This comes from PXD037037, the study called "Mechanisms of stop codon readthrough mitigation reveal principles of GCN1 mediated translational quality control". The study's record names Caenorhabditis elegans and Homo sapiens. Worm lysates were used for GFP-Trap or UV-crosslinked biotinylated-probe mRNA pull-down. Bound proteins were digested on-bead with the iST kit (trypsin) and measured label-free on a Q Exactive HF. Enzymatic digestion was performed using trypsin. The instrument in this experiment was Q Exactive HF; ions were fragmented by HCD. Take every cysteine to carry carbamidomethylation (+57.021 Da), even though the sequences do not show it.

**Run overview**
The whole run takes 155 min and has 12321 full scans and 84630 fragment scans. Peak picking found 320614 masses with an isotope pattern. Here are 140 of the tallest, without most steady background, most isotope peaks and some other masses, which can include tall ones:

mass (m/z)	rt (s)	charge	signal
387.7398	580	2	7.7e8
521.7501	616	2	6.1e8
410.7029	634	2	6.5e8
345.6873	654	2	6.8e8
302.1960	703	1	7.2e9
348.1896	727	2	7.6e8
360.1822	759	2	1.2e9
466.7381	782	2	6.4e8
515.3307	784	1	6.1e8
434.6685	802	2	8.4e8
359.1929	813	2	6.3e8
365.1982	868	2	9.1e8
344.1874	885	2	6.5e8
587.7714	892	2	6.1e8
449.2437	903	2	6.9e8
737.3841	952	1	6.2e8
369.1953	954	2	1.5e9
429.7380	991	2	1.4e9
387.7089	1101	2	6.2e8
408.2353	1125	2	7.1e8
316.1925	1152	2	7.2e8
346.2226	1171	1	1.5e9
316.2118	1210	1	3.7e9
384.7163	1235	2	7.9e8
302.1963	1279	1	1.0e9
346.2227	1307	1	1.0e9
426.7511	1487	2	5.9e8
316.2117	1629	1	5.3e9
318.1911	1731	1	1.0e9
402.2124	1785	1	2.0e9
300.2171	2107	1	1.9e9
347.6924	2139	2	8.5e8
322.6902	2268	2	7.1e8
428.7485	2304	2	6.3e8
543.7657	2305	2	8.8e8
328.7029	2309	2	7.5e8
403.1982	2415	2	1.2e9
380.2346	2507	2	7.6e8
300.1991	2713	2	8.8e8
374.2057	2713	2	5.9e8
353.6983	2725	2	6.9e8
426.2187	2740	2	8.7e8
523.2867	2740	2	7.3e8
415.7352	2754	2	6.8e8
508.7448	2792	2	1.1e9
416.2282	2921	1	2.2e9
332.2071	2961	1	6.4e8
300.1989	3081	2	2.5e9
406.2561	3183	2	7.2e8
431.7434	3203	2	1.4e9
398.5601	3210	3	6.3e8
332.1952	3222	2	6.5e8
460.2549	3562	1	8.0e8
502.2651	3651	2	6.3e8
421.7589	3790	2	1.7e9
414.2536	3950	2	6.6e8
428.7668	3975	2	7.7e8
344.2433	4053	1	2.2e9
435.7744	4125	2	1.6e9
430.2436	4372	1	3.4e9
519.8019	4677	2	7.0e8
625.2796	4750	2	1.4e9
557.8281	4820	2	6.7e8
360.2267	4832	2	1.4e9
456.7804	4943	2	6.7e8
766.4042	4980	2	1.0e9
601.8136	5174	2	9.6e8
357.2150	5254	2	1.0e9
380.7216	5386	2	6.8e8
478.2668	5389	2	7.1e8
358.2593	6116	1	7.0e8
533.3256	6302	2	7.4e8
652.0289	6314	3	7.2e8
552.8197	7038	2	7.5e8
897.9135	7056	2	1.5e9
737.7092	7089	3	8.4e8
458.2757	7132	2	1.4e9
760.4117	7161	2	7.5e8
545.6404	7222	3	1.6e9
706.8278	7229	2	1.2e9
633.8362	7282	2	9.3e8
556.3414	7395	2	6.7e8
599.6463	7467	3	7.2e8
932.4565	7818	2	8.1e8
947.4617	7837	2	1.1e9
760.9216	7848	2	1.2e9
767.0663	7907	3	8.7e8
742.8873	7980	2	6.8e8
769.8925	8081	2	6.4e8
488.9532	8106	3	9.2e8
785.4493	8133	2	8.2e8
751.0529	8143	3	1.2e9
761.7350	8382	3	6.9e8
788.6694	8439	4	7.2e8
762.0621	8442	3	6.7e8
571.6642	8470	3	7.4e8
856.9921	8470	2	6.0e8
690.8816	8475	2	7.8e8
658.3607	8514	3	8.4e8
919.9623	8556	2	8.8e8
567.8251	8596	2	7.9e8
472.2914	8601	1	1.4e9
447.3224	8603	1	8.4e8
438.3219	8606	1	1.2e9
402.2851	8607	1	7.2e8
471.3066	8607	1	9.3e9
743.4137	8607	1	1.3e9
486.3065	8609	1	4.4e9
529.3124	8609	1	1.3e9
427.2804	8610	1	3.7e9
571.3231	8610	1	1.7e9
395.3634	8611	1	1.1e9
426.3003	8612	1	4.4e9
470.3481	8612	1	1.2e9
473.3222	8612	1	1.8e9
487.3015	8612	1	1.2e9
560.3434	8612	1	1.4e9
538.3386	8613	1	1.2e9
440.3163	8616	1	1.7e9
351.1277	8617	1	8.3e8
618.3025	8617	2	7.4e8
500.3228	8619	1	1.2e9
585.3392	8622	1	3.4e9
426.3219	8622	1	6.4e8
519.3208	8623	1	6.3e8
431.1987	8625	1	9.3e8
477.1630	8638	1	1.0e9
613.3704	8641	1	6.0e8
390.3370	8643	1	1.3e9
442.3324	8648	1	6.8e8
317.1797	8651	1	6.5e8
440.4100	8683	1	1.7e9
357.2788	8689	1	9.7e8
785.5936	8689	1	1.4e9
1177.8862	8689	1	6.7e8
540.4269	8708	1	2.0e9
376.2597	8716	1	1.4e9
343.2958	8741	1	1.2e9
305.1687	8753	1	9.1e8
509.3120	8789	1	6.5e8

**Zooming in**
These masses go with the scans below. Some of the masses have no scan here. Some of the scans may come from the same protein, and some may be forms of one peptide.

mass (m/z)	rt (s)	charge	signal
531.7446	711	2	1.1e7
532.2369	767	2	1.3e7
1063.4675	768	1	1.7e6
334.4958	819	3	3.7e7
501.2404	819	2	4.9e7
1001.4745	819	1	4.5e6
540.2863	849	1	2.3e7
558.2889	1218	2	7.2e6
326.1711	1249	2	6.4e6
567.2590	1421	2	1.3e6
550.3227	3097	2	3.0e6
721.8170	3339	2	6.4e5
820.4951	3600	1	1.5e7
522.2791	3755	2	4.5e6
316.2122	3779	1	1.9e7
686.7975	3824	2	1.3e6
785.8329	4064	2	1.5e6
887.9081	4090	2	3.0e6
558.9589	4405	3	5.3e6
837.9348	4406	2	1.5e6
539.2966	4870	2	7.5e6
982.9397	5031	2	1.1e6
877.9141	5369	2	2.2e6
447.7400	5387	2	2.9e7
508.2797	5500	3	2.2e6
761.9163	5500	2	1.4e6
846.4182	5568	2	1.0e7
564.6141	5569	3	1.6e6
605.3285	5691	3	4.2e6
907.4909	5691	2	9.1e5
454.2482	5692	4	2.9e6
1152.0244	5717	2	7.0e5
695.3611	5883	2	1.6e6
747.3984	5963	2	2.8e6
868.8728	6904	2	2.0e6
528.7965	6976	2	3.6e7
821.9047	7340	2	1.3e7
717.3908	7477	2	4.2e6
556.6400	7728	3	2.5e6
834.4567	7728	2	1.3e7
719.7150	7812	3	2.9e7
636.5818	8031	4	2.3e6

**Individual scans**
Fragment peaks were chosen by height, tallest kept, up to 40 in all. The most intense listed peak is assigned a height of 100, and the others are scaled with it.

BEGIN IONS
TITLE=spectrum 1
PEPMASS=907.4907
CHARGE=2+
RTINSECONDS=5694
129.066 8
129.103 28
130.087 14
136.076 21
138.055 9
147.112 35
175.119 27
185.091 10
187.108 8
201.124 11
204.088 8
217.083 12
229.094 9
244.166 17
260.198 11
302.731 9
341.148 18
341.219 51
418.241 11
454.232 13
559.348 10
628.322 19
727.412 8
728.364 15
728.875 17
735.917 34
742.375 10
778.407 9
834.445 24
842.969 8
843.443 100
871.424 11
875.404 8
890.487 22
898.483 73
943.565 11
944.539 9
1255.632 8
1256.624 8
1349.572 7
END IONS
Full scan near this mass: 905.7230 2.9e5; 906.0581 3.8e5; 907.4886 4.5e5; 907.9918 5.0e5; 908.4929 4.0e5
Matched peaks: 147.112 y1, 260.198 y2, 559.348 y5, 943.565 y8, 735.917 y12(2+), 842.969 y14(2+), 742.375 b6, 871.424 b7, 1255.632 b10, 628.322 b10(2+), 728.364 b12(2+), 834.445 b14(2+), 129.103 y1-18, 130.087 y1-17, 727.412 y12-17(2+), 201.124 a2, 898.483 prec-18(2+)
ID: EVDRLEELRDAEVLK
Confidence in the match: high
Other candidates: -
Source protein: Levamisole resistant protein 11 (lev-11, K8FDX2)

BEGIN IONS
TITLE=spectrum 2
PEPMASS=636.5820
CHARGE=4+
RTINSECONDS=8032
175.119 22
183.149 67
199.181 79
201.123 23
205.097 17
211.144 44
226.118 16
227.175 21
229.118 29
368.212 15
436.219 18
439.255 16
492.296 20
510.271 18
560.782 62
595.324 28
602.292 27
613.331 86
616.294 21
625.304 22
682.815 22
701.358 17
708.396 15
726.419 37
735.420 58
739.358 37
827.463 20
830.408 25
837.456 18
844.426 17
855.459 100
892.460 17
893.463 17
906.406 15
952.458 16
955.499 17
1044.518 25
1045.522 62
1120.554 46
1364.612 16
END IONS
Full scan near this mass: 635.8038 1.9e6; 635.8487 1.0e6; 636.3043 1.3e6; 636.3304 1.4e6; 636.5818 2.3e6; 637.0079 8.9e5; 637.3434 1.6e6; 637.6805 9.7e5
Matched peaks: 952.458 y7, 1120.554 y9, 560.782 y9(2+), 625.304 y10(2+), 1364.612 y11, 682.815 y11(2+), 739.358 y12(2+), 844.426 y14(2+), 613.331 b5, 726.419 b6, 855.459 b7, 616.294 y10-18(2+), 595.324 b5-18, 827.463 a7, 183.149 int. PI-28, 199.181 int. II-28, 201.123 int. DI-28, 211.144 int. PI, 227.175 int. II, 229.118 int. DI, 439.255 int. PIID
ID: ELRVDIEPIIDEPASFYRHDK with an M+1 precursor
Confidence in the match: fairly high
Other candidates: -
Source protein: Amyloid-beta-like protein (apl-1, Q10651)

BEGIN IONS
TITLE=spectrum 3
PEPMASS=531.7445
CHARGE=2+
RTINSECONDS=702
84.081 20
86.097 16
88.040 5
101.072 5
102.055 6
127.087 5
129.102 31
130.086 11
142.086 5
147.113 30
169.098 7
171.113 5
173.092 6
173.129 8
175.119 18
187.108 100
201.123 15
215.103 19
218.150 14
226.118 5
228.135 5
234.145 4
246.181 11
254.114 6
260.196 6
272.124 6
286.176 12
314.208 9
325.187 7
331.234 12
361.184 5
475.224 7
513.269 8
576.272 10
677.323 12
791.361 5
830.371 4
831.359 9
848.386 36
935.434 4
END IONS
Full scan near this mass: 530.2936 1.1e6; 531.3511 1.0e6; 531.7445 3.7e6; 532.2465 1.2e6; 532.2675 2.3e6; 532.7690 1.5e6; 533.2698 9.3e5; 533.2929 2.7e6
Matched peaks: 175.119 y1, 361.184 y3, 475.224 y4, 576.272 y5, 677.323 y6, 791.361 y7, 848.386 y8, 215.103 b2, 272.124 b3, 830.371 y8-18, 831.359 y8-17, 254.114 b3-18, 88.040 a1, 187.108 a2, 102.055 immonium E
ID: DVGNTTNGER
Confidence in the match: high
Other candidates: -
Source protein: Probable histone deacetylase complex subunit SAP18 (C16C10.4, Q09250)

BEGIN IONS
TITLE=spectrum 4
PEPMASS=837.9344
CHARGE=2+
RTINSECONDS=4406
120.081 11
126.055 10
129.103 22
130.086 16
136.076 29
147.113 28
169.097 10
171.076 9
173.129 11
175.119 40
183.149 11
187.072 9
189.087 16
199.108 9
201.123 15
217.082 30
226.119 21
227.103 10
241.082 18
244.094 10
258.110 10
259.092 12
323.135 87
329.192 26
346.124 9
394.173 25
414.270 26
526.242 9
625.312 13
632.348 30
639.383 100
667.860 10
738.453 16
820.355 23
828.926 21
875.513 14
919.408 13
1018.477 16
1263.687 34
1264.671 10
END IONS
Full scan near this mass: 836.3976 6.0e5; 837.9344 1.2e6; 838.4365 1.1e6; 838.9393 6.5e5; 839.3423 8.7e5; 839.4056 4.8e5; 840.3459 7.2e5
Matched peaks: 147.113 y1, 414.270 y4, 639.383 y6, 738.453 y7, 875.513 y8, 1263.687 y11, 632.348 y11(2+), 667.860 y12(2+), 227.103 b2, 129.103 y1-18, 130.086 y1-17, 323.135 b3-18, 394.173 b4-18, 919.408 b8-18, 1018.477 b9-18, 199.108 a2, 828.926 prec-18(2+), 169.097 int. AP, 226.119 int. PQ, 526.242 int. PQYH, 625.312 int. PQYHV, 136.076 immonium Y
ID: EPNAPQYHVPQGPIK
Confidence in the match: high
Other candidates: -
Source protein: Putative actin-binding protein UNC-115 (unc-115, O77133)

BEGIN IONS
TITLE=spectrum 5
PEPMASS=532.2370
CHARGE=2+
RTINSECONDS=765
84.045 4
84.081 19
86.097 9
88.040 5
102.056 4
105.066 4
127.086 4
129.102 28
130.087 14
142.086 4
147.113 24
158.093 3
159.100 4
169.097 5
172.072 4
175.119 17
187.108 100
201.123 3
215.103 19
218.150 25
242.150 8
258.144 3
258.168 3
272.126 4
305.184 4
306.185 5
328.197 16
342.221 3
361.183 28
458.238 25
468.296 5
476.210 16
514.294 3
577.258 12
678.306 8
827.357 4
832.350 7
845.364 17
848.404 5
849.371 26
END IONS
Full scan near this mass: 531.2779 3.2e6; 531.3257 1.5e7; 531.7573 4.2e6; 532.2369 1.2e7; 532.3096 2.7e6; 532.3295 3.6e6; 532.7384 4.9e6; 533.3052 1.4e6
Relative to scan 3, the neutral mass is about 0.98 Da heavier. The peaks in common include scan 3's b2, b3, y1 and y3. Moved by the same mass: that scan's y4 to 476.210, y5 to 577.258, y6 to 678.306, y8 to 849.371.
Matched peaks: 175.119 y1, 361.183 y3, 476.210 y4, 577.258 y5, 678.306 y6, 849.371 y8, 215.103 b2, 272.126 b3, 158.093 y1-17, 832.350 y8-17, 88.040 a1, 187.108 a2, 172.072 int. GN, 84.045 immonium E-18, 102.056 immonium E
ID: DVGNTTN[+0.9840]GER
Confidence in the match: high
Other candidates: -
Source protein: Probable histone deacetylase complex subunit SAP18 (C16C10.4, Q09250)

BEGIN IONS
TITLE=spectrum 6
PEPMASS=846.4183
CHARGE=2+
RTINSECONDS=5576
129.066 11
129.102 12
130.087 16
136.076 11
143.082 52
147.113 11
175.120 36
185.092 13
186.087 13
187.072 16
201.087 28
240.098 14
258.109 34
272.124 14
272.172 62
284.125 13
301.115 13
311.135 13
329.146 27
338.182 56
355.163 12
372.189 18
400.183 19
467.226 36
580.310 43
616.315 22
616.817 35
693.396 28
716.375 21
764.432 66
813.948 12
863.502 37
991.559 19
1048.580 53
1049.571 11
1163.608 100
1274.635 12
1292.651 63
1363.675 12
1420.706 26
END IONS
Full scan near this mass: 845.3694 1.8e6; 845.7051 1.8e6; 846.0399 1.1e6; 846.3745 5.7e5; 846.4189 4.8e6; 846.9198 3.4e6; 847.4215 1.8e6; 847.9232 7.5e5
Matched peaks: 175.120 y1, 338.182 y2, 467.226 y3, 580.310 y4, 693.396 y5, 764.432 y6, 863.502 y7, 991.559 y8, 1048.580 y9, 1163.608 y10, 1292.651 y11, 1420.706 y13, 143.082 b2, 272.124 b3, 329.146 b4, 400.183 b5, 1274.635 y11-18, 311.135 b4-18, 372.189 a5, 129.066 int. GA, 186.087 int. GQ, 187.072 int. EG, 201.087 int. AE, 240.098 int. AEG-18, 258.109 int. AEG, 301.115 int. N[+0.9840]GQ, 136.076 immonium Y
ID: AAEGAEN[+0.9840]GQVAIIEYR
Confidence in the match: high
Other candidates: -
Source protein: Translationally-controlled tumor protein homolog (tct-1, Q93573)

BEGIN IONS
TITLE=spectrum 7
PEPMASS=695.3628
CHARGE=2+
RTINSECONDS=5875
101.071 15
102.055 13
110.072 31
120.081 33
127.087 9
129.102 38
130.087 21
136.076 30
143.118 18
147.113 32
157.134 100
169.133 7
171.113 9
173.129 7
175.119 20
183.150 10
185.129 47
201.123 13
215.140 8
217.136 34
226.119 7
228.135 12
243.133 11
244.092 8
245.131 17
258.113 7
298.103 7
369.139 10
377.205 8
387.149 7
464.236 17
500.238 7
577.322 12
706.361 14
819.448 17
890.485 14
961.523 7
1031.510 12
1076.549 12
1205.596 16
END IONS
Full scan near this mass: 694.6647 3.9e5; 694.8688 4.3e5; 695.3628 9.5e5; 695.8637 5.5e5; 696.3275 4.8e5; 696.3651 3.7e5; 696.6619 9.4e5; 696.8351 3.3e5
Matched peaks: 147.113 y1, 377.205 y3, 464.236 y4, 577.322 y5, 706.361 y6, 819.448 y7, 890.485 y8, 961.523 y9, 1076.549 y10, 1205.596 y11, 185.129 b2, 500.238 b5, 129.102 y1-18, 130.087 y1-17, 157.134 a2, 173.129 int. LS-28, 201.123 int. LS, 215.140 int. IE-28, 243.133 int. IE, 387.149 int. EDAA, 102.055 immonium E
ID: AIEDAALELSTEK
Confidence in the match: high
Other candidates: -
Source protein: Intersectin-1 (itsn-1, A0A0K3AS36)

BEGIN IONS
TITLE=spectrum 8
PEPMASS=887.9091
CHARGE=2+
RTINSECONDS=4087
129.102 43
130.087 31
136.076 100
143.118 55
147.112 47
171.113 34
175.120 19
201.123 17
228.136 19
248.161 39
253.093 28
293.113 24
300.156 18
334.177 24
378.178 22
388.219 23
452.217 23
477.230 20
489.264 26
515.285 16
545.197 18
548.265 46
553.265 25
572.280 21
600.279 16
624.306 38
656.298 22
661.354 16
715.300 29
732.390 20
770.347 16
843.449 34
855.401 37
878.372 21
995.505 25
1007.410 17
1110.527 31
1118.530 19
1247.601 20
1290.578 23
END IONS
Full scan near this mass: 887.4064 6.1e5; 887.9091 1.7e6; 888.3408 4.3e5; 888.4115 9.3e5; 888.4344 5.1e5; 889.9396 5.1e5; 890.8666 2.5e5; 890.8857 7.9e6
Matched peaks: 147.112 y1, 477.230 y4, 548.265 y5, 661.354 y6, 732.390 y7, 1118.530 y11, 1290.578 y13, 300.156 b3, 129.102 y1-18, 130.087 y1-17
ID: ADLNAGDN[+0.9840]GDVAIANESK
Confidence in the match: medium
Other candidates: -
Source protein: Major facilitator superfamily (MFS) profile domain-containing protein (mct-3, Q93896), if the peptide is right
Probable second peptide in the scan: AVYEHDYETLTGM[+15.9949]TK (2+, m/z 887.40): 171.113 b2, 248.161 y2, 334.177 b3, 452.217 y4, 553.265 y5, 600.279 b5, 715.300 b6, 878.372 b7, 1007.410 b8

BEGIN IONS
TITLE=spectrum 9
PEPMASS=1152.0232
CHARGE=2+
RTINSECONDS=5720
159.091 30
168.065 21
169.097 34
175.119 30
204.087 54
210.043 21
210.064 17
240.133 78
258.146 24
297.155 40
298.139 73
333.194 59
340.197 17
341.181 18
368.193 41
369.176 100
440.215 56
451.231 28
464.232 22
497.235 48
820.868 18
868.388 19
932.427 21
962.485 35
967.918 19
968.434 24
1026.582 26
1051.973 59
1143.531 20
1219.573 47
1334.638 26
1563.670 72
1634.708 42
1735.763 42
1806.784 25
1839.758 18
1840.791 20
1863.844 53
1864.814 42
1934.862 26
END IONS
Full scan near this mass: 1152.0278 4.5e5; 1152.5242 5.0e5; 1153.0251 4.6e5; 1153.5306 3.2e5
Matched peaks: 333.194 y2, 464.232 y3, 962.485 y7, 1219.573 y10, 1334.638 y11, 1563.670 y14, 1634.708 y15, 1735.763 y16, 868.388 y16(2+), 1806.784 y17, 1863.844 y18, 932.427 y18(2+), 1934.862 y19, 967.918 y19(2+), 1051.973 y21(2+), 298.139 b3, 369.176 b4, 440.215 b5, 497.235 b6, 341.181 a4, 169.097 int. AP, 240.133 int. APA, 297.155 int. PAAG, 368.193 int. PAAGA, 159.091 immonium W
ID: [+42.0106]-SAPAAGATAGGDDAADRNVEMWK
Confidence in the match: high
Other candidates: -
Source protein: Eukaryotic peptide chain release factor subunit 1 (erfa-1, O16520)

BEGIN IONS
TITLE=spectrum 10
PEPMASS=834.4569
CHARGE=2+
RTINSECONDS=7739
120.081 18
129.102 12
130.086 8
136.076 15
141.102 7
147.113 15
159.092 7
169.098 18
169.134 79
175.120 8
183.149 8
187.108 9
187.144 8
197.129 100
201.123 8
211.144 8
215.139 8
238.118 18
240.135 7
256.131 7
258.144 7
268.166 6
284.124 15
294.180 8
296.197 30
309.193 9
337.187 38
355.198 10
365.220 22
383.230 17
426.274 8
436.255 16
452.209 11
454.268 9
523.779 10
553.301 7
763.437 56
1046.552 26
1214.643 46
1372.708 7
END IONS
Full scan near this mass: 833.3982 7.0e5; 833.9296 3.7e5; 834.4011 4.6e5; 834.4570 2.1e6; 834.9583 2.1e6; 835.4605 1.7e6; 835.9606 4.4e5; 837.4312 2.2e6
Matched peaks: 147.113 y1, 294.180 y2, 365.220 y3, 553.301 y5, 763.437 y7, 1046.552 y10, 523.779 y10(2+), 1214.643 y12, 1372.708 y14, 197.129 b2, 296.197 b3, 383.230 b4, 454.268 b5, 129.102 y1-18, 130.086 y1-17, 436.255 b5-18, 169.134 a2, 426.274 a5, 141.102 int. AP-28, 169.098 int. AP, 183.149 int. PL-28, 187.108 int. VS, 201.123 int. LS, 211.144 int. PL, 238.118 int. SAP-18, 240.135 int. APA, 256.131 int. SAP, 258.144 int. VSA, 284.124 int. PAD, 337.187 int. APAP, 355.198 int. VSAP, 120.081 immonium F
ID: PVVSAPAPADPLSTAFK
Confidence in the match: high
Other candidates: -
Source protein: CUE domain-containing protein (CELE_Y71F9AL.9, Q9N4I3)

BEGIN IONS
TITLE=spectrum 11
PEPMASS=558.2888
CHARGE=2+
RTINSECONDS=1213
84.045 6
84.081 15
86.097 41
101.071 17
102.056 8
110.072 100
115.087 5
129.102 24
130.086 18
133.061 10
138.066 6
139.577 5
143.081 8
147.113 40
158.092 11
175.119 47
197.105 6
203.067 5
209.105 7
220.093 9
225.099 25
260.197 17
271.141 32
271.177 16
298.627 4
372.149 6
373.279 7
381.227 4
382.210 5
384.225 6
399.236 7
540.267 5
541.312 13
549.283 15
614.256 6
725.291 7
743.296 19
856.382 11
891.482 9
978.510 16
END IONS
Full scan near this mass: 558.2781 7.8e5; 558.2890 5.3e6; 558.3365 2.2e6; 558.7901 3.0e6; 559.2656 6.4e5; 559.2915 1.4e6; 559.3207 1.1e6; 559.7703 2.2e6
Matched peaks: 147.113 y1, 260.197 y2, 373.279 y3, 891.482 y8, 978.510 y9, 225.099 b2, 614.256 b6, 743.296 b7, 372.149 b7(2+), 856.382 b8, 129.102 y1-18, 130.086 y1-17, 298.627 b6-18(2+), 725.291 b7-18, 197.105 a2, 549.283 prec-18(2+), 84.045 immonium E-18, 84.081 immonium K-17, 86.097 immonium L/I, 101.071 immonium Q, 102.056 immonium E, 110.072 immonium H
ID: HSSSSQELLK
Confidence in the match: high
Other candidates: -
Source protein: Intermediate filament protein ifd-2 (ifd-2, Q19782)

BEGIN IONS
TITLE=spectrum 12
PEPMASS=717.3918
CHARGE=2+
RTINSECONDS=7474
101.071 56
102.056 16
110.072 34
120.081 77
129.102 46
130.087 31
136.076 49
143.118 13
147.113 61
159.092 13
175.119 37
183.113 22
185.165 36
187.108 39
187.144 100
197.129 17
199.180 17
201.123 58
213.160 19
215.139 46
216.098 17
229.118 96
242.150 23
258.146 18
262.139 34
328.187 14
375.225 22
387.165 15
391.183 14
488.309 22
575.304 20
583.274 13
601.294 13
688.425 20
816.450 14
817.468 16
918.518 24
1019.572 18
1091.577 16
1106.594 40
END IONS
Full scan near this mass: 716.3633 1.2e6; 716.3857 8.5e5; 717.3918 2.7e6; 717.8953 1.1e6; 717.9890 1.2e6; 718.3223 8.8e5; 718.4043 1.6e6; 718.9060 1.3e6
Matched peaks: 147.113 y1, 391.183 y3, 575.304 y5, 816.450 y7, 1091.577 y9, 215.139 b2, 129.102 y1-18, 130.087 y1-17, 258.146 y2-18, 197.129 b2-18, 601.294 b5-17, 187.144 a2, 101.071 immonium Q, 102.056 immonium E, 120.081 immonium F
ID: TLQFQLQALDEK
Confidence in the match: fairly high
Other candidates: -
Source protein: Intersectin-1 (itsn-1, A0A0K3AS36)

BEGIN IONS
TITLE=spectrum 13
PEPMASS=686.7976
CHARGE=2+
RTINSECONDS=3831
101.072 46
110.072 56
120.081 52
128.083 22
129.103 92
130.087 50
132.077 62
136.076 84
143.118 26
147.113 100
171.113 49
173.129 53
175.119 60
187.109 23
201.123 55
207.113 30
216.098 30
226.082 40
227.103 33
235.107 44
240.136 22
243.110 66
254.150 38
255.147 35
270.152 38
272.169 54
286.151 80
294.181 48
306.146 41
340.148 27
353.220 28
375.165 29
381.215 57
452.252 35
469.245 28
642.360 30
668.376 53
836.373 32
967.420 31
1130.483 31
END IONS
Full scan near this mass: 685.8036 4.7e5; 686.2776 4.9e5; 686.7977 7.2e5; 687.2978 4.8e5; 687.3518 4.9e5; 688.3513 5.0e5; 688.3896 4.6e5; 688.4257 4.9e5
Matched peaks: 147.113 y1, 836.373 y7, 967.420 y8, 1130.483 y9, 243.110 b2, 129.103 y1-18, 130.087 y1-17, 226.082 b2-17, 101.072 immonium Q, 136.076 immonium Y
ID: NQYMTEEGSWK
Confidence in the match: fairly high
Other candidates: -
Source protein: Amyloid-beta-like protein (apl-1, Q10651)

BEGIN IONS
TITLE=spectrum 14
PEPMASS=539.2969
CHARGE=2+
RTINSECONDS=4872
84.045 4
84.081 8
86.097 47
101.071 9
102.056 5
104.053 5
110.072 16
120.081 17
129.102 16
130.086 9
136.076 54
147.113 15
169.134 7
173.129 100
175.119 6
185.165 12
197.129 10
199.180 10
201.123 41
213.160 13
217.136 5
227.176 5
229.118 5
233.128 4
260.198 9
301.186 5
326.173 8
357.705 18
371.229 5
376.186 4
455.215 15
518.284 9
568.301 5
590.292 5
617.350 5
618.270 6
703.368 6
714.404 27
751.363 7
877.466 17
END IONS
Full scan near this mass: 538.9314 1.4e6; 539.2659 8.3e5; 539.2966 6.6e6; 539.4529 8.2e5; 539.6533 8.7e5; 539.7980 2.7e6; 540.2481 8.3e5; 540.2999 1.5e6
Matched peaks: 147.113 y1, 260.198 y2, 518.284 y4, 617.350 y5, 714.404 y6, 357.705 y6(2+), 877.466 y7, 201.123 b2, 129.102 y1-18, 130.086 y1-17, 371.229 y3-18, 173.129 a2, 169.134 int. PV-28, 197.129 int. PV, 229.118 int. VE, 326.173 int. PVE, 455.215 int. PVEE, 568.301 int. PVEEL, 84.045 immonium E-18, 84.081 immonium K-17, 86.097 immonium L/I, 102.056 immonium E, 136.076 immonium Y
ID: TVYPVEELK
Confidence in the match: high
Other candidates: -
Source protein: LIM and SH3 domain protein F42H10.3 (F42H10.3, P34416)

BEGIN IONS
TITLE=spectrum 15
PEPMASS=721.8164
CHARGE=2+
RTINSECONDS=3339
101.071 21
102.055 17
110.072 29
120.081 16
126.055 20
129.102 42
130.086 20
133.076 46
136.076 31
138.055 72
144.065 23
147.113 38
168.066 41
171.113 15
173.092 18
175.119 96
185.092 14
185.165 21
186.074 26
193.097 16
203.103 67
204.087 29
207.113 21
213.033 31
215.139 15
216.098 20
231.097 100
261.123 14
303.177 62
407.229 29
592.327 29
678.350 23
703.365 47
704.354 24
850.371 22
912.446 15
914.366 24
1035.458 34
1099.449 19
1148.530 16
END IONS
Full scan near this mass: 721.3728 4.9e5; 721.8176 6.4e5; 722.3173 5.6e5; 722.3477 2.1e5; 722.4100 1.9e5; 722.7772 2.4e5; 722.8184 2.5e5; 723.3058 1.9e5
Matched peaks: 175.119 y1, 303.177 y2, 914.366 y7, 1099.449 y9, 231.097 b2, 850.371 y7-64, 1148.530 y10-64, 203.103 a2, 101.071 immonium Q, 102.055 immonium E, 120.081 immonium F
ID: TELGQSDM[+15.9949]FDQR
Confidence in the match: fairly high
Other candidates: -
Source protein: Eukaryotic peptide chain release factor subunit 1 (erfa-1, O16520)

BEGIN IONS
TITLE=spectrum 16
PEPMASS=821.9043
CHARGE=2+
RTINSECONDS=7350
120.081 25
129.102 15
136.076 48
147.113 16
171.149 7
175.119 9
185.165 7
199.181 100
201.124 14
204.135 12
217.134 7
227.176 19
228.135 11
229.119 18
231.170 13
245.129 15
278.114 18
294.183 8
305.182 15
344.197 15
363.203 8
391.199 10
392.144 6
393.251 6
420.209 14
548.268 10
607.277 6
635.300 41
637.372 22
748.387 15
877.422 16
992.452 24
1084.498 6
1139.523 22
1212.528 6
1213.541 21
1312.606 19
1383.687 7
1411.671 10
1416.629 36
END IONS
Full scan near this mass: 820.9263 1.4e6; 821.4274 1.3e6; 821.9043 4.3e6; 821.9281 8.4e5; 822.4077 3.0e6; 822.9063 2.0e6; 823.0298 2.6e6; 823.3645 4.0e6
Matched peaks: 147.113 y1, 204.135 y2, 305.182 y3, 420.209 y4, 548.268 y5, 635.300 y6, 748.387 y7, 877.422 y8, 992.452 y9, 1139.523 y10, 1416.629 y13, 227.176 b2, 129.102 y1-18, 199.181 a2, 201.124 int. IS, 228.135 int. IGG, 278.114 int. GGY, 391.199 int. IGGY, 392.144 int. FDE, 120.081 immonium F, 136.076 immonium Y
ID: LIGGYFDEISQDTGK
Confidence in the match: high
Other candidates: -
Source protein: Eukaryotic peptide chain release factor subunit 1 (erfa-1, O16520)

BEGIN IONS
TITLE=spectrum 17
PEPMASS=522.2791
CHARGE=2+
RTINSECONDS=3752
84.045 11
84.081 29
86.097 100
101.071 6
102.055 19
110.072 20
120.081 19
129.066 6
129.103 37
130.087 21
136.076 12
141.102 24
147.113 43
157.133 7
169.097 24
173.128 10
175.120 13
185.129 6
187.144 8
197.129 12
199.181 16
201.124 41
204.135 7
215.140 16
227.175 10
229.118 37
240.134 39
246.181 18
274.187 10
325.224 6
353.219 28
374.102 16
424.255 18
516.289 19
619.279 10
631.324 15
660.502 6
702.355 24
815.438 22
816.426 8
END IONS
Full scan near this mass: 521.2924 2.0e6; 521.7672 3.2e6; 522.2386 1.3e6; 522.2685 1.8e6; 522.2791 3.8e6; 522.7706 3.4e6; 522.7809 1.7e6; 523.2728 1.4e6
Matched peaks: 175.120 y1, 516.289 y4, 631.324 y5, 702.355 y6, 815.438 y7, 229.118 b2, 201.124 a2, 84.045 immonium E-18, 86.097 immonium L/I, 102.055 immonium E
ID: VEIADLNNR
Confidence in the match: high
Other candidates: -
Source protein: Intermediate filament protein ifd-2 (ifd-2, Q19782)

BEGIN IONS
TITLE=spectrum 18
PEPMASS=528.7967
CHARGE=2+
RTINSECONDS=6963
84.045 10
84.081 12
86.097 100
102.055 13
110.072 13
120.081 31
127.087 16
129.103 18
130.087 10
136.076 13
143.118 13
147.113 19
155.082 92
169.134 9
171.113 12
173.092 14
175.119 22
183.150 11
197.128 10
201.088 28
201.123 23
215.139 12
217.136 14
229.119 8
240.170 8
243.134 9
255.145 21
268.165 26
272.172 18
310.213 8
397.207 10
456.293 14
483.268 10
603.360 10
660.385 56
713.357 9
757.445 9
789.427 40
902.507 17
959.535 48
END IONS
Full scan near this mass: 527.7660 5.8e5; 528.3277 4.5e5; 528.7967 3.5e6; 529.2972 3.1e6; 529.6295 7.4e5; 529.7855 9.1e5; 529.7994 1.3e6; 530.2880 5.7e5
Matched peaks: 175.119 y1, 272.172 y2, 456.293 y4, 603.360 y5, 660.385 y6, 789.427 y7, 902.507 y8, 959.535 y9, 155.082 b2, 268.165 b3, 397.207 b4, 255.145 y2-17, 127.087 a2, 240.170 a3, 143.118 int. GL-28, 171.113 int. GL, 215.139 int. LE-28, 243.134 int. LE, 84.045 immonium E-18, 86.097 immonium L/I, 102.055 immonium E, 120.081 immonium F
ID: PGLEGFALPR
Confidence in the match: fairly high
Other candidates: -
Source protein: DNA replication licensing factor mcm-5 (mcm-5, Q21902)

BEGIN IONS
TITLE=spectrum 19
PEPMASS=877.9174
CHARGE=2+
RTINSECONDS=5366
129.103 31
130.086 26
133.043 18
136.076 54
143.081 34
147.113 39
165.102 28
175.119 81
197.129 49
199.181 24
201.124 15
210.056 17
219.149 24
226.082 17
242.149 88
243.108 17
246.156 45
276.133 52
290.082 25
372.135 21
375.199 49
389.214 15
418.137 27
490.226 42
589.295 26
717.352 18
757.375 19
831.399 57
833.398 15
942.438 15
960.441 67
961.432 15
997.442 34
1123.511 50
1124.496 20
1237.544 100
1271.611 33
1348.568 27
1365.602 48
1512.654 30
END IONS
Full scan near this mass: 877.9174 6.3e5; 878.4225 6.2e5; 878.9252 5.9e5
Matched peaks: 175.119 y1, 246.156 y2, 375.199 y3, 490.226 y4, 589.295 y5, 717.352 y6, 831.399 y7, 960.441 y8, 1123.511 y9, 1237.544 y10, 1365.602 y11, 1512.654 y12, 143.081 b2, 242.149 b3, 389.214 b4, 942.438 y8-18, 1348.568 y11-17, 243.108 int. QN, 276.133 int. FQ, 136.076 immonium Y
ID: AAVFQNYENQVDEAR with an M+1 precursor
Confidence in the match: high
Other candidates: -
Source protein: Calpain catalytic domain-containing protein (clp-2, Q22143)

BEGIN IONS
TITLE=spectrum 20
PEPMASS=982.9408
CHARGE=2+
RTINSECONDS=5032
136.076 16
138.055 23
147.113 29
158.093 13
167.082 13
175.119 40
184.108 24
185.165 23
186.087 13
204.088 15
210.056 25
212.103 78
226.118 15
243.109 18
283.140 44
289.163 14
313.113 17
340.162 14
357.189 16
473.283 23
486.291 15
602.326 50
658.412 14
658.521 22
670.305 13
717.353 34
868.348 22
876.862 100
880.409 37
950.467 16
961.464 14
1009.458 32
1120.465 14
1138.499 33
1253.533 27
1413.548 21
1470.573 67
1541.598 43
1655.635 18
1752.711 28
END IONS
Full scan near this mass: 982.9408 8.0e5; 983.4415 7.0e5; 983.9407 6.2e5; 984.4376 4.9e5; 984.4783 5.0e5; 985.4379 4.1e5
Matched peaks: 175.119 y1, 289.163 y2, 473.283 y4, 602.326 y5, 717.353 y6, 880.409 y7, 1009.458 y8, 1138.499 y9, 1253.533 y10, 1413.548 y11, 1470.573 y12, 1541.598 y13, 1655.635 y14, 1752.711 y15, 876.862 y15(2+), 158.093 y1-17, 868.348 y15-17(2+), 185.165 a2, 184.108 int. PN-28, 186.087 int. NA, 212.103 int. PN, 243.109 int. NAG, 283.140 int. PNA, 340.162 int. PNAG, 136.076 immonium Y
ID: IVPNAGCDEEYDEALNR
Confidence in the match: high
Other candidates: -
Source protein: DNA mismatch repair protein (msh-6, Q9N3T8)

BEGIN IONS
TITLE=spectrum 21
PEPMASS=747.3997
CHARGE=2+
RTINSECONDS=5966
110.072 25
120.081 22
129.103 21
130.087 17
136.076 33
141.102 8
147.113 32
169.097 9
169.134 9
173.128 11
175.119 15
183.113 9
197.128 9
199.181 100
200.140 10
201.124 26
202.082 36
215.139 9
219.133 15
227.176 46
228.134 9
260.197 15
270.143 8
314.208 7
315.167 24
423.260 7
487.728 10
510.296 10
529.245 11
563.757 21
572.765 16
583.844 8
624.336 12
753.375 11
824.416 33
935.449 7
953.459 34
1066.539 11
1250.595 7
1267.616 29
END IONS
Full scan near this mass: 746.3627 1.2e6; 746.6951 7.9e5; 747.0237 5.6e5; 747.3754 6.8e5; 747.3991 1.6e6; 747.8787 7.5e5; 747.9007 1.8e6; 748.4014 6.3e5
Matched peaks: 147.113 y1, 260.197 y2, 423.260 y3, 510.296 y4, 624.336 y5, 753.375 y6, 824.416 y7, 953.459 y8, 1066.539 y9, 1267.616 y11, 227.176 b2, 314.208 b3, 129.103 y1-18, 130.087 y1-17, 935.449 y8-18, 1250.595 y11-17, 199.181 a2, 173.128 int. LS-28, 183.113 int. LS-18, 200.140 int. NL-28, 201.124 int. LS, 202.082 int. SN, 228.134 int. NL, 315.167 int. LSN, 136.076 immonium Y
ID: ILSNLEAENSYIK
Confidence in the match: high
Other candidates: -
Source protein: Intermediate filament protein ifd-2 (ifd-2, Q19782)

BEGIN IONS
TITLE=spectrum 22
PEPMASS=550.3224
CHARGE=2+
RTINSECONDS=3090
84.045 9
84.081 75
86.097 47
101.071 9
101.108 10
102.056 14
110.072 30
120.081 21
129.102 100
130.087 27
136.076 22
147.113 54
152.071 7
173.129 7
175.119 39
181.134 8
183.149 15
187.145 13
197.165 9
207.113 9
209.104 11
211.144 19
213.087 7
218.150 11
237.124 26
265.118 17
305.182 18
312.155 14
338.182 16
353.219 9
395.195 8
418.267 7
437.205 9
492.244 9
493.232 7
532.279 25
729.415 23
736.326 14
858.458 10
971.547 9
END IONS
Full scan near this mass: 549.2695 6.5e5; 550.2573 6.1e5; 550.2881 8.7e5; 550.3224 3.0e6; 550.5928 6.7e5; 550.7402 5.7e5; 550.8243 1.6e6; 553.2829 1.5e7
Matched peaks: 147.113 y1, 218.150 y2, 305.182 y3, 418.267 y4, 729.415 y7, 858.458 y8, 971.547 y9, 129.102 y1-18, 130.087 y1-17, 353.219 b3-18, 101.108 a1, 312.155 int. PDV, 84.045 immonium E-18, 84.081 immonium K-17, 86.097 immonium L/I, 102.056 immonium E
ID: KLEPDVISAK
Confidence in the match: high
Other candidates: -
Source protein: Intermediate filament protein ifd-2 (ifd-2, Q19782)

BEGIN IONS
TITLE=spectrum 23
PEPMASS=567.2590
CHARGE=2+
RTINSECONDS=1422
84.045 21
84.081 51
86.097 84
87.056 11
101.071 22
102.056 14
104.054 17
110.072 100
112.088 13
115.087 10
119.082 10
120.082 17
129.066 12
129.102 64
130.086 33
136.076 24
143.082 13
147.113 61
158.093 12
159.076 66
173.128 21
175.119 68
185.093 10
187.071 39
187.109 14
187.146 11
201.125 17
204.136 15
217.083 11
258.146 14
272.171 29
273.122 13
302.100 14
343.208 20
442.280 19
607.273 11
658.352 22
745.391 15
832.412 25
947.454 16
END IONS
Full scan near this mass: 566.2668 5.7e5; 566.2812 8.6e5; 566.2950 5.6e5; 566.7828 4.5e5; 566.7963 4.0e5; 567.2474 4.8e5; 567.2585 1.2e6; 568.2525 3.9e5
Matched peaks: 175.119 y1, 272.171 y2, 343.208 y3, 442.280 y4, 658.352 y6, 745.391 y7, 832.412 y8, 947.454 y9, 187.071 b2, 302.100 b3, 158.093 y1-17, 159.076 a2, 84.045 immonium E-18, 102.056 immonium E, 112.088 immonium R-17
ID: DADSSSEVAPR
Confidence in the match: high
Other candidates: -
Source protein: Enhanced Nuclear RnaI (RNAi), T. Duchaine (enri-1, Q9U5C0)

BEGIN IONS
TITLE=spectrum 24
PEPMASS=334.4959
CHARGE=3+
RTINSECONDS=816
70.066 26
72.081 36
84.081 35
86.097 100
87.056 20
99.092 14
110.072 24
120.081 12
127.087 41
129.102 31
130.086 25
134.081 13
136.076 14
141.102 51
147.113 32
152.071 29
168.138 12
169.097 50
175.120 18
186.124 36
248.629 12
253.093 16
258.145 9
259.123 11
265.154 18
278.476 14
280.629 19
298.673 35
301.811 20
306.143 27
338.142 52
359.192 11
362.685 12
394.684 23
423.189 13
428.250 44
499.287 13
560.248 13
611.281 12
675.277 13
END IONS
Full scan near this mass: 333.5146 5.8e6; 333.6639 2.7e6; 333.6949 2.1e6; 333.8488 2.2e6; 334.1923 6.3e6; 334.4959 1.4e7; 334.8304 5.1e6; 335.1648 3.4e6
Matched peaks: 147.113 y1, 423.189 y3, 560.248 y4, 280.629 y4(2+), 675.277 y5, 338.142 y5(2+), 394.684 y6(2+), 129.102 y1-18, 130.086 y1-17, 258.145 y2-18, 359.192 y3-64, 248.629 y4-64(2+), 611.281 y5-64, 306.143 y5-64(2+), 362.685 y6-64(2+), 87.056 a1, 186.124 a2, 253.093 int. DH, 72.081 immonium V, 84.081 immonium K-17, 86.097 immonium L/I, 110.072 immonium H
ID: NVIDHM[+15.9949]EK
Confidence in the match: high
Other candidates: -
Source protein: Translationally-controlled tumor protein homolog (tct-1, Q93573)

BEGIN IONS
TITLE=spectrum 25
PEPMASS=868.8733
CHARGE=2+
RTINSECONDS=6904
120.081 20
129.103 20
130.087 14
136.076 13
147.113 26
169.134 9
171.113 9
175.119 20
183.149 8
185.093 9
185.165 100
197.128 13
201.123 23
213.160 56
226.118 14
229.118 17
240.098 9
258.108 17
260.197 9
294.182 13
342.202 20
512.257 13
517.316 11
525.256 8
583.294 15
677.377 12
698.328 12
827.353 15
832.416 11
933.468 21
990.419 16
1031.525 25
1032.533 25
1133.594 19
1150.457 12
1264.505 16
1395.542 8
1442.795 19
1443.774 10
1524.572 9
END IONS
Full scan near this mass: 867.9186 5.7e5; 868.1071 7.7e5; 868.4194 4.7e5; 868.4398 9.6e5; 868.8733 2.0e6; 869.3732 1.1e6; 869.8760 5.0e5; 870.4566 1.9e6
Matched peaks: 147.113 y1, 294.182 y2, 512.257 y4, 583.294 y5, 698.328 y6, 827.353 y7, 990.419 y8, 1150.457 y9, 1264.505 y10, 1395.542 y11, 1524.572 y12, 213.160 b2, 342.202 b3, 129.103 y1-18, 130.087 y1-17, 185.165 a2, 201.123 int. VE-28, 229.118 int. VE, 120.081 immonium F, 136.076 immonium Y
ID: LVEMNCYEDASMFK
Confidence in the match: high
Other candidates: -
Source protein: Translationally-controlled tumor protein homolog (tct-1, Q93573)

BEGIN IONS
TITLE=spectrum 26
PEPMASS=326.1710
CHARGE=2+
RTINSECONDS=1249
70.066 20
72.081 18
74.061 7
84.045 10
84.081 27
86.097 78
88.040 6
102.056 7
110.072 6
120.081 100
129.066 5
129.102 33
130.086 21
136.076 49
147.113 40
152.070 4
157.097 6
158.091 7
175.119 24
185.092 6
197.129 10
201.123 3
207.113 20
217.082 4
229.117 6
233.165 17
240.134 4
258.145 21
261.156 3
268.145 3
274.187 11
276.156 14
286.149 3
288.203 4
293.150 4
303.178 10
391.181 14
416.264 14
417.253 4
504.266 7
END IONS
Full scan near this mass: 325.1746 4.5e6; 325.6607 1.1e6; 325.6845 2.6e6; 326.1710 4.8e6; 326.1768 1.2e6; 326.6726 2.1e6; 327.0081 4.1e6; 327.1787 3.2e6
Matched peaks: none
ID: unidentified

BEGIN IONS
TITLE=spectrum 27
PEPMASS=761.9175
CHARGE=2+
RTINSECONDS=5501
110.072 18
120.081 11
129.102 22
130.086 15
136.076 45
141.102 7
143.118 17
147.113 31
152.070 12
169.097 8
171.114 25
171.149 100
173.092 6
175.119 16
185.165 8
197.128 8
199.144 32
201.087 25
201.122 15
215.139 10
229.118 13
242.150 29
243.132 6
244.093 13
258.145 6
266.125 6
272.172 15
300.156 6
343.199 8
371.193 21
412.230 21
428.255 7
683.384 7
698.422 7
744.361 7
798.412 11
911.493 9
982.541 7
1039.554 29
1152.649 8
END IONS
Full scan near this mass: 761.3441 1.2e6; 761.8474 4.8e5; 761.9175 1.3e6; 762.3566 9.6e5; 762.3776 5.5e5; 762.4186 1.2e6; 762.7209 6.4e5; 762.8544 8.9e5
Matched peaks: 147.113 y1, 412.230 y3, 683.384 y6, 798.412 y7, 982.541 y9, 1039.554 y10, 1152.649 y11, 171.114 b2, 242.150 b3, 371.193 b4, 911.493 b10, 129.102 y1-18, 130.086 y1-17, 258.145 y2-17, 143.118 a2, 343.199 a4, 300.156 int. EIG, 110.072 immonium H
ID: GIAEIGAIDATVHQK
Confidence in the match: high
Other candidates: -
Source protein: protein disulfide-isomerase (CELE_Y49E10.4, Q9XTU8)

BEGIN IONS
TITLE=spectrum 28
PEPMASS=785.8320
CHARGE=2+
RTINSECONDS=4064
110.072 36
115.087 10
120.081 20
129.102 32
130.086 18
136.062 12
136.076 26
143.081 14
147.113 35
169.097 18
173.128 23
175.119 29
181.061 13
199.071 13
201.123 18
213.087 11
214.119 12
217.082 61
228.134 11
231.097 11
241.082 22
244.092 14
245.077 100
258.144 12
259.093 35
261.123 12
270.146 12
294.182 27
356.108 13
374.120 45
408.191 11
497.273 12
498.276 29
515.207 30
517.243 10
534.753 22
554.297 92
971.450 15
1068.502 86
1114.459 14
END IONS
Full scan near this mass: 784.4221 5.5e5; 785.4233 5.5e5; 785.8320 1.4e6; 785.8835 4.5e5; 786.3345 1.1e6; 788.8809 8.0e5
Matched peaks: 147.113 y1, 294.182 y2, 554.297 y4, 971.450 y8, 1068.502 y9, 534.753 y9(2+), 245.077 b2, 374.120 b3, 129.102 y1-18, 130.086 y1-17, 356.108 b3-18, 217.082 a2, 213.087 int. DP, 231.097 int. EE-28, 241.082 int. EE-18, 244.092 int. QD, 259.093 int. EE, 261.123 int. PY, 408.191 int. PYF, 515.207 int. PSSQD, 120.081 immonium F, 136.076 immonium Y
ID: DEEEPSSQDPYFK
Confidence in the match: high
Other candidates: -
Source protein: Amyloid-beta-like protein (apl-1, Q10651)

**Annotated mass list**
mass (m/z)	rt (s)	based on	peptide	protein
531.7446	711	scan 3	DVGNTTNGER	C16C10.4
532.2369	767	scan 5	DVGNTTN[+0.9840]GER	C16C10.4
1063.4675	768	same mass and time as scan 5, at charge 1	DVGNTTN[+0.9840]GER	C16C10.4
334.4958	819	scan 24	NVIDHM[+15.9949]EK	tct-1
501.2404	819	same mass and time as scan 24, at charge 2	NVIDHM[+15.9949]EK	tct-1
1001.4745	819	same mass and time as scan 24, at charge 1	NVIDHM[+15.9949]EK	tct-1
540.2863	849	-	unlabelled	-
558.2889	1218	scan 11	HSSSSQELLK	ifd-2
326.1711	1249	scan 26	unlabelled	-
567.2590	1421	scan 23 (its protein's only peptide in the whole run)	DADSSSEVAPR	enri-1 (rests on one peptide)
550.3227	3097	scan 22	KLEPDVISAK	ifd-2
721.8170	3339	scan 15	TELGQSDM[+15.9949]FDQR	erfa-1
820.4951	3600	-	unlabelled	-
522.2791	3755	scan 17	VEIADLNNR	ifd-2
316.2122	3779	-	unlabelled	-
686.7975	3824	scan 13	NQYMTEEGSWK	apl-1
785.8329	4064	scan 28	DEEEPSSQDPYFK	apl-1
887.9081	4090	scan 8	ADLNAGDN[+0.9840]GDVAIANESK (uncertain)	mct-3, if the peptide is right
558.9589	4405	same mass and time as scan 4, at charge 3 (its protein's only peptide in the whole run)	EPNAPQYHVPQGPIK	unc-115 (rests on one peptide)
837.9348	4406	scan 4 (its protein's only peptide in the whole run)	EPNAPQYHVPQGPIK	unc-115 (rests on one peptide)
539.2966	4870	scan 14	TVYPVEELK	F42H10.3
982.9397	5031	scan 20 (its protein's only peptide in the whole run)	IVPNAGCDEEYDEALNR	msh-6 (rests on one peptide)
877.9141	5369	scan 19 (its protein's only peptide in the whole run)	AAVFQNYENQVDEAR with an M+1 precursor	clp-2 (rests on one peptide)
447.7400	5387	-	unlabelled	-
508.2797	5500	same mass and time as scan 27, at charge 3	GIAEIGAIDATVHQK	protein disulfide-isomerase (Q9XTU8)
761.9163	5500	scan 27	GIAEIGAIDATVHQK	protein disulfide-isomerase (Q9XTU8)
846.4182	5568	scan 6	AAEGAEN[+0.9840]GQVAIIEYR	tct-1
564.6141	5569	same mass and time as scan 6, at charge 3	AAEGAEN[+0.9840]GQVAIIEYR	tct-1
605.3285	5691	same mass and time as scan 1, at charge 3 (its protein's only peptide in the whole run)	EVDRLEELRDAEVLK	lev-11 (rests on one peptide)
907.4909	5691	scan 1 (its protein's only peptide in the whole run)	EVDRLEELRDAEVLK	lev-11 (rests on one peptide)
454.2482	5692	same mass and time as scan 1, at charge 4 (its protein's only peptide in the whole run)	EVDRLEELRDAEVLK	lev-11 (rests on one peptide)
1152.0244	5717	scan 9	[+42.0106]-SAPAAGATAGGDDAADRNVEMWK	erfa-1
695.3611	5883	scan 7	AIEDAALELSTEK	itsn-1
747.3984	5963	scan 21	ILSNLEAENSYIK	ifd-2
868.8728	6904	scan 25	LVEMNCYEDASMFK	tct-1
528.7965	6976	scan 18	PGLEGFALPR	mcm-5
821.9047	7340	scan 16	LIGGYFDEISQDTGK	erfa-1
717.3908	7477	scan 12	TLQFQLQALDEK	itsn-1
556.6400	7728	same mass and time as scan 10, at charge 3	PVVSAPAPADPLSTAFK	CUE domain-containing protein (Q9N4I3)
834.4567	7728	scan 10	PVVSAPAPADPLSTAFK	CUE domain-containing protein (Q9N4I3)
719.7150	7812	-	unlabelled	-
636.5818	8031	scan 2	ELRVDIEPIIDEPASFYRHDK with an M+1 precursor	apl-1

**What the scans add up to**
- Scans 2, 13 and 28: 3 peptides of Amyloid-beta-like protein (apl-1, Q10651). These scans cover residues 46-56, 234-246 and 585-605 of its 686 residues.
- Scans 6, 24 and 25: 3 peptides of Translationally-controlled tumor protein homolog (tct-1, Q93573). These scans cover residues 76-89, 98-105 and 144-159 of its 181 residues.
- Scans 7 and 12: 2 peptides of Intersectin-1 (itsn-1, A0A0K3AS36). These scans cover residues 418-429 and 518-530 of its 1087 residues.
- Scans 9, 15 and 16: 3 peptides of Eukaryotic peptide chain release factor subunit 1 (erfa-1, O16520). These scans cover residues 2-24, 242-253 and 294-308 of its 593 residues.
- Scans 11, 17, 21 and 22: 4 peptides of Intermediate filament protein ifd-2 (ifd-2, Q19782). These scans cover residues 57-65, 132-141, 164-176 and 214-223 of its 443 residues.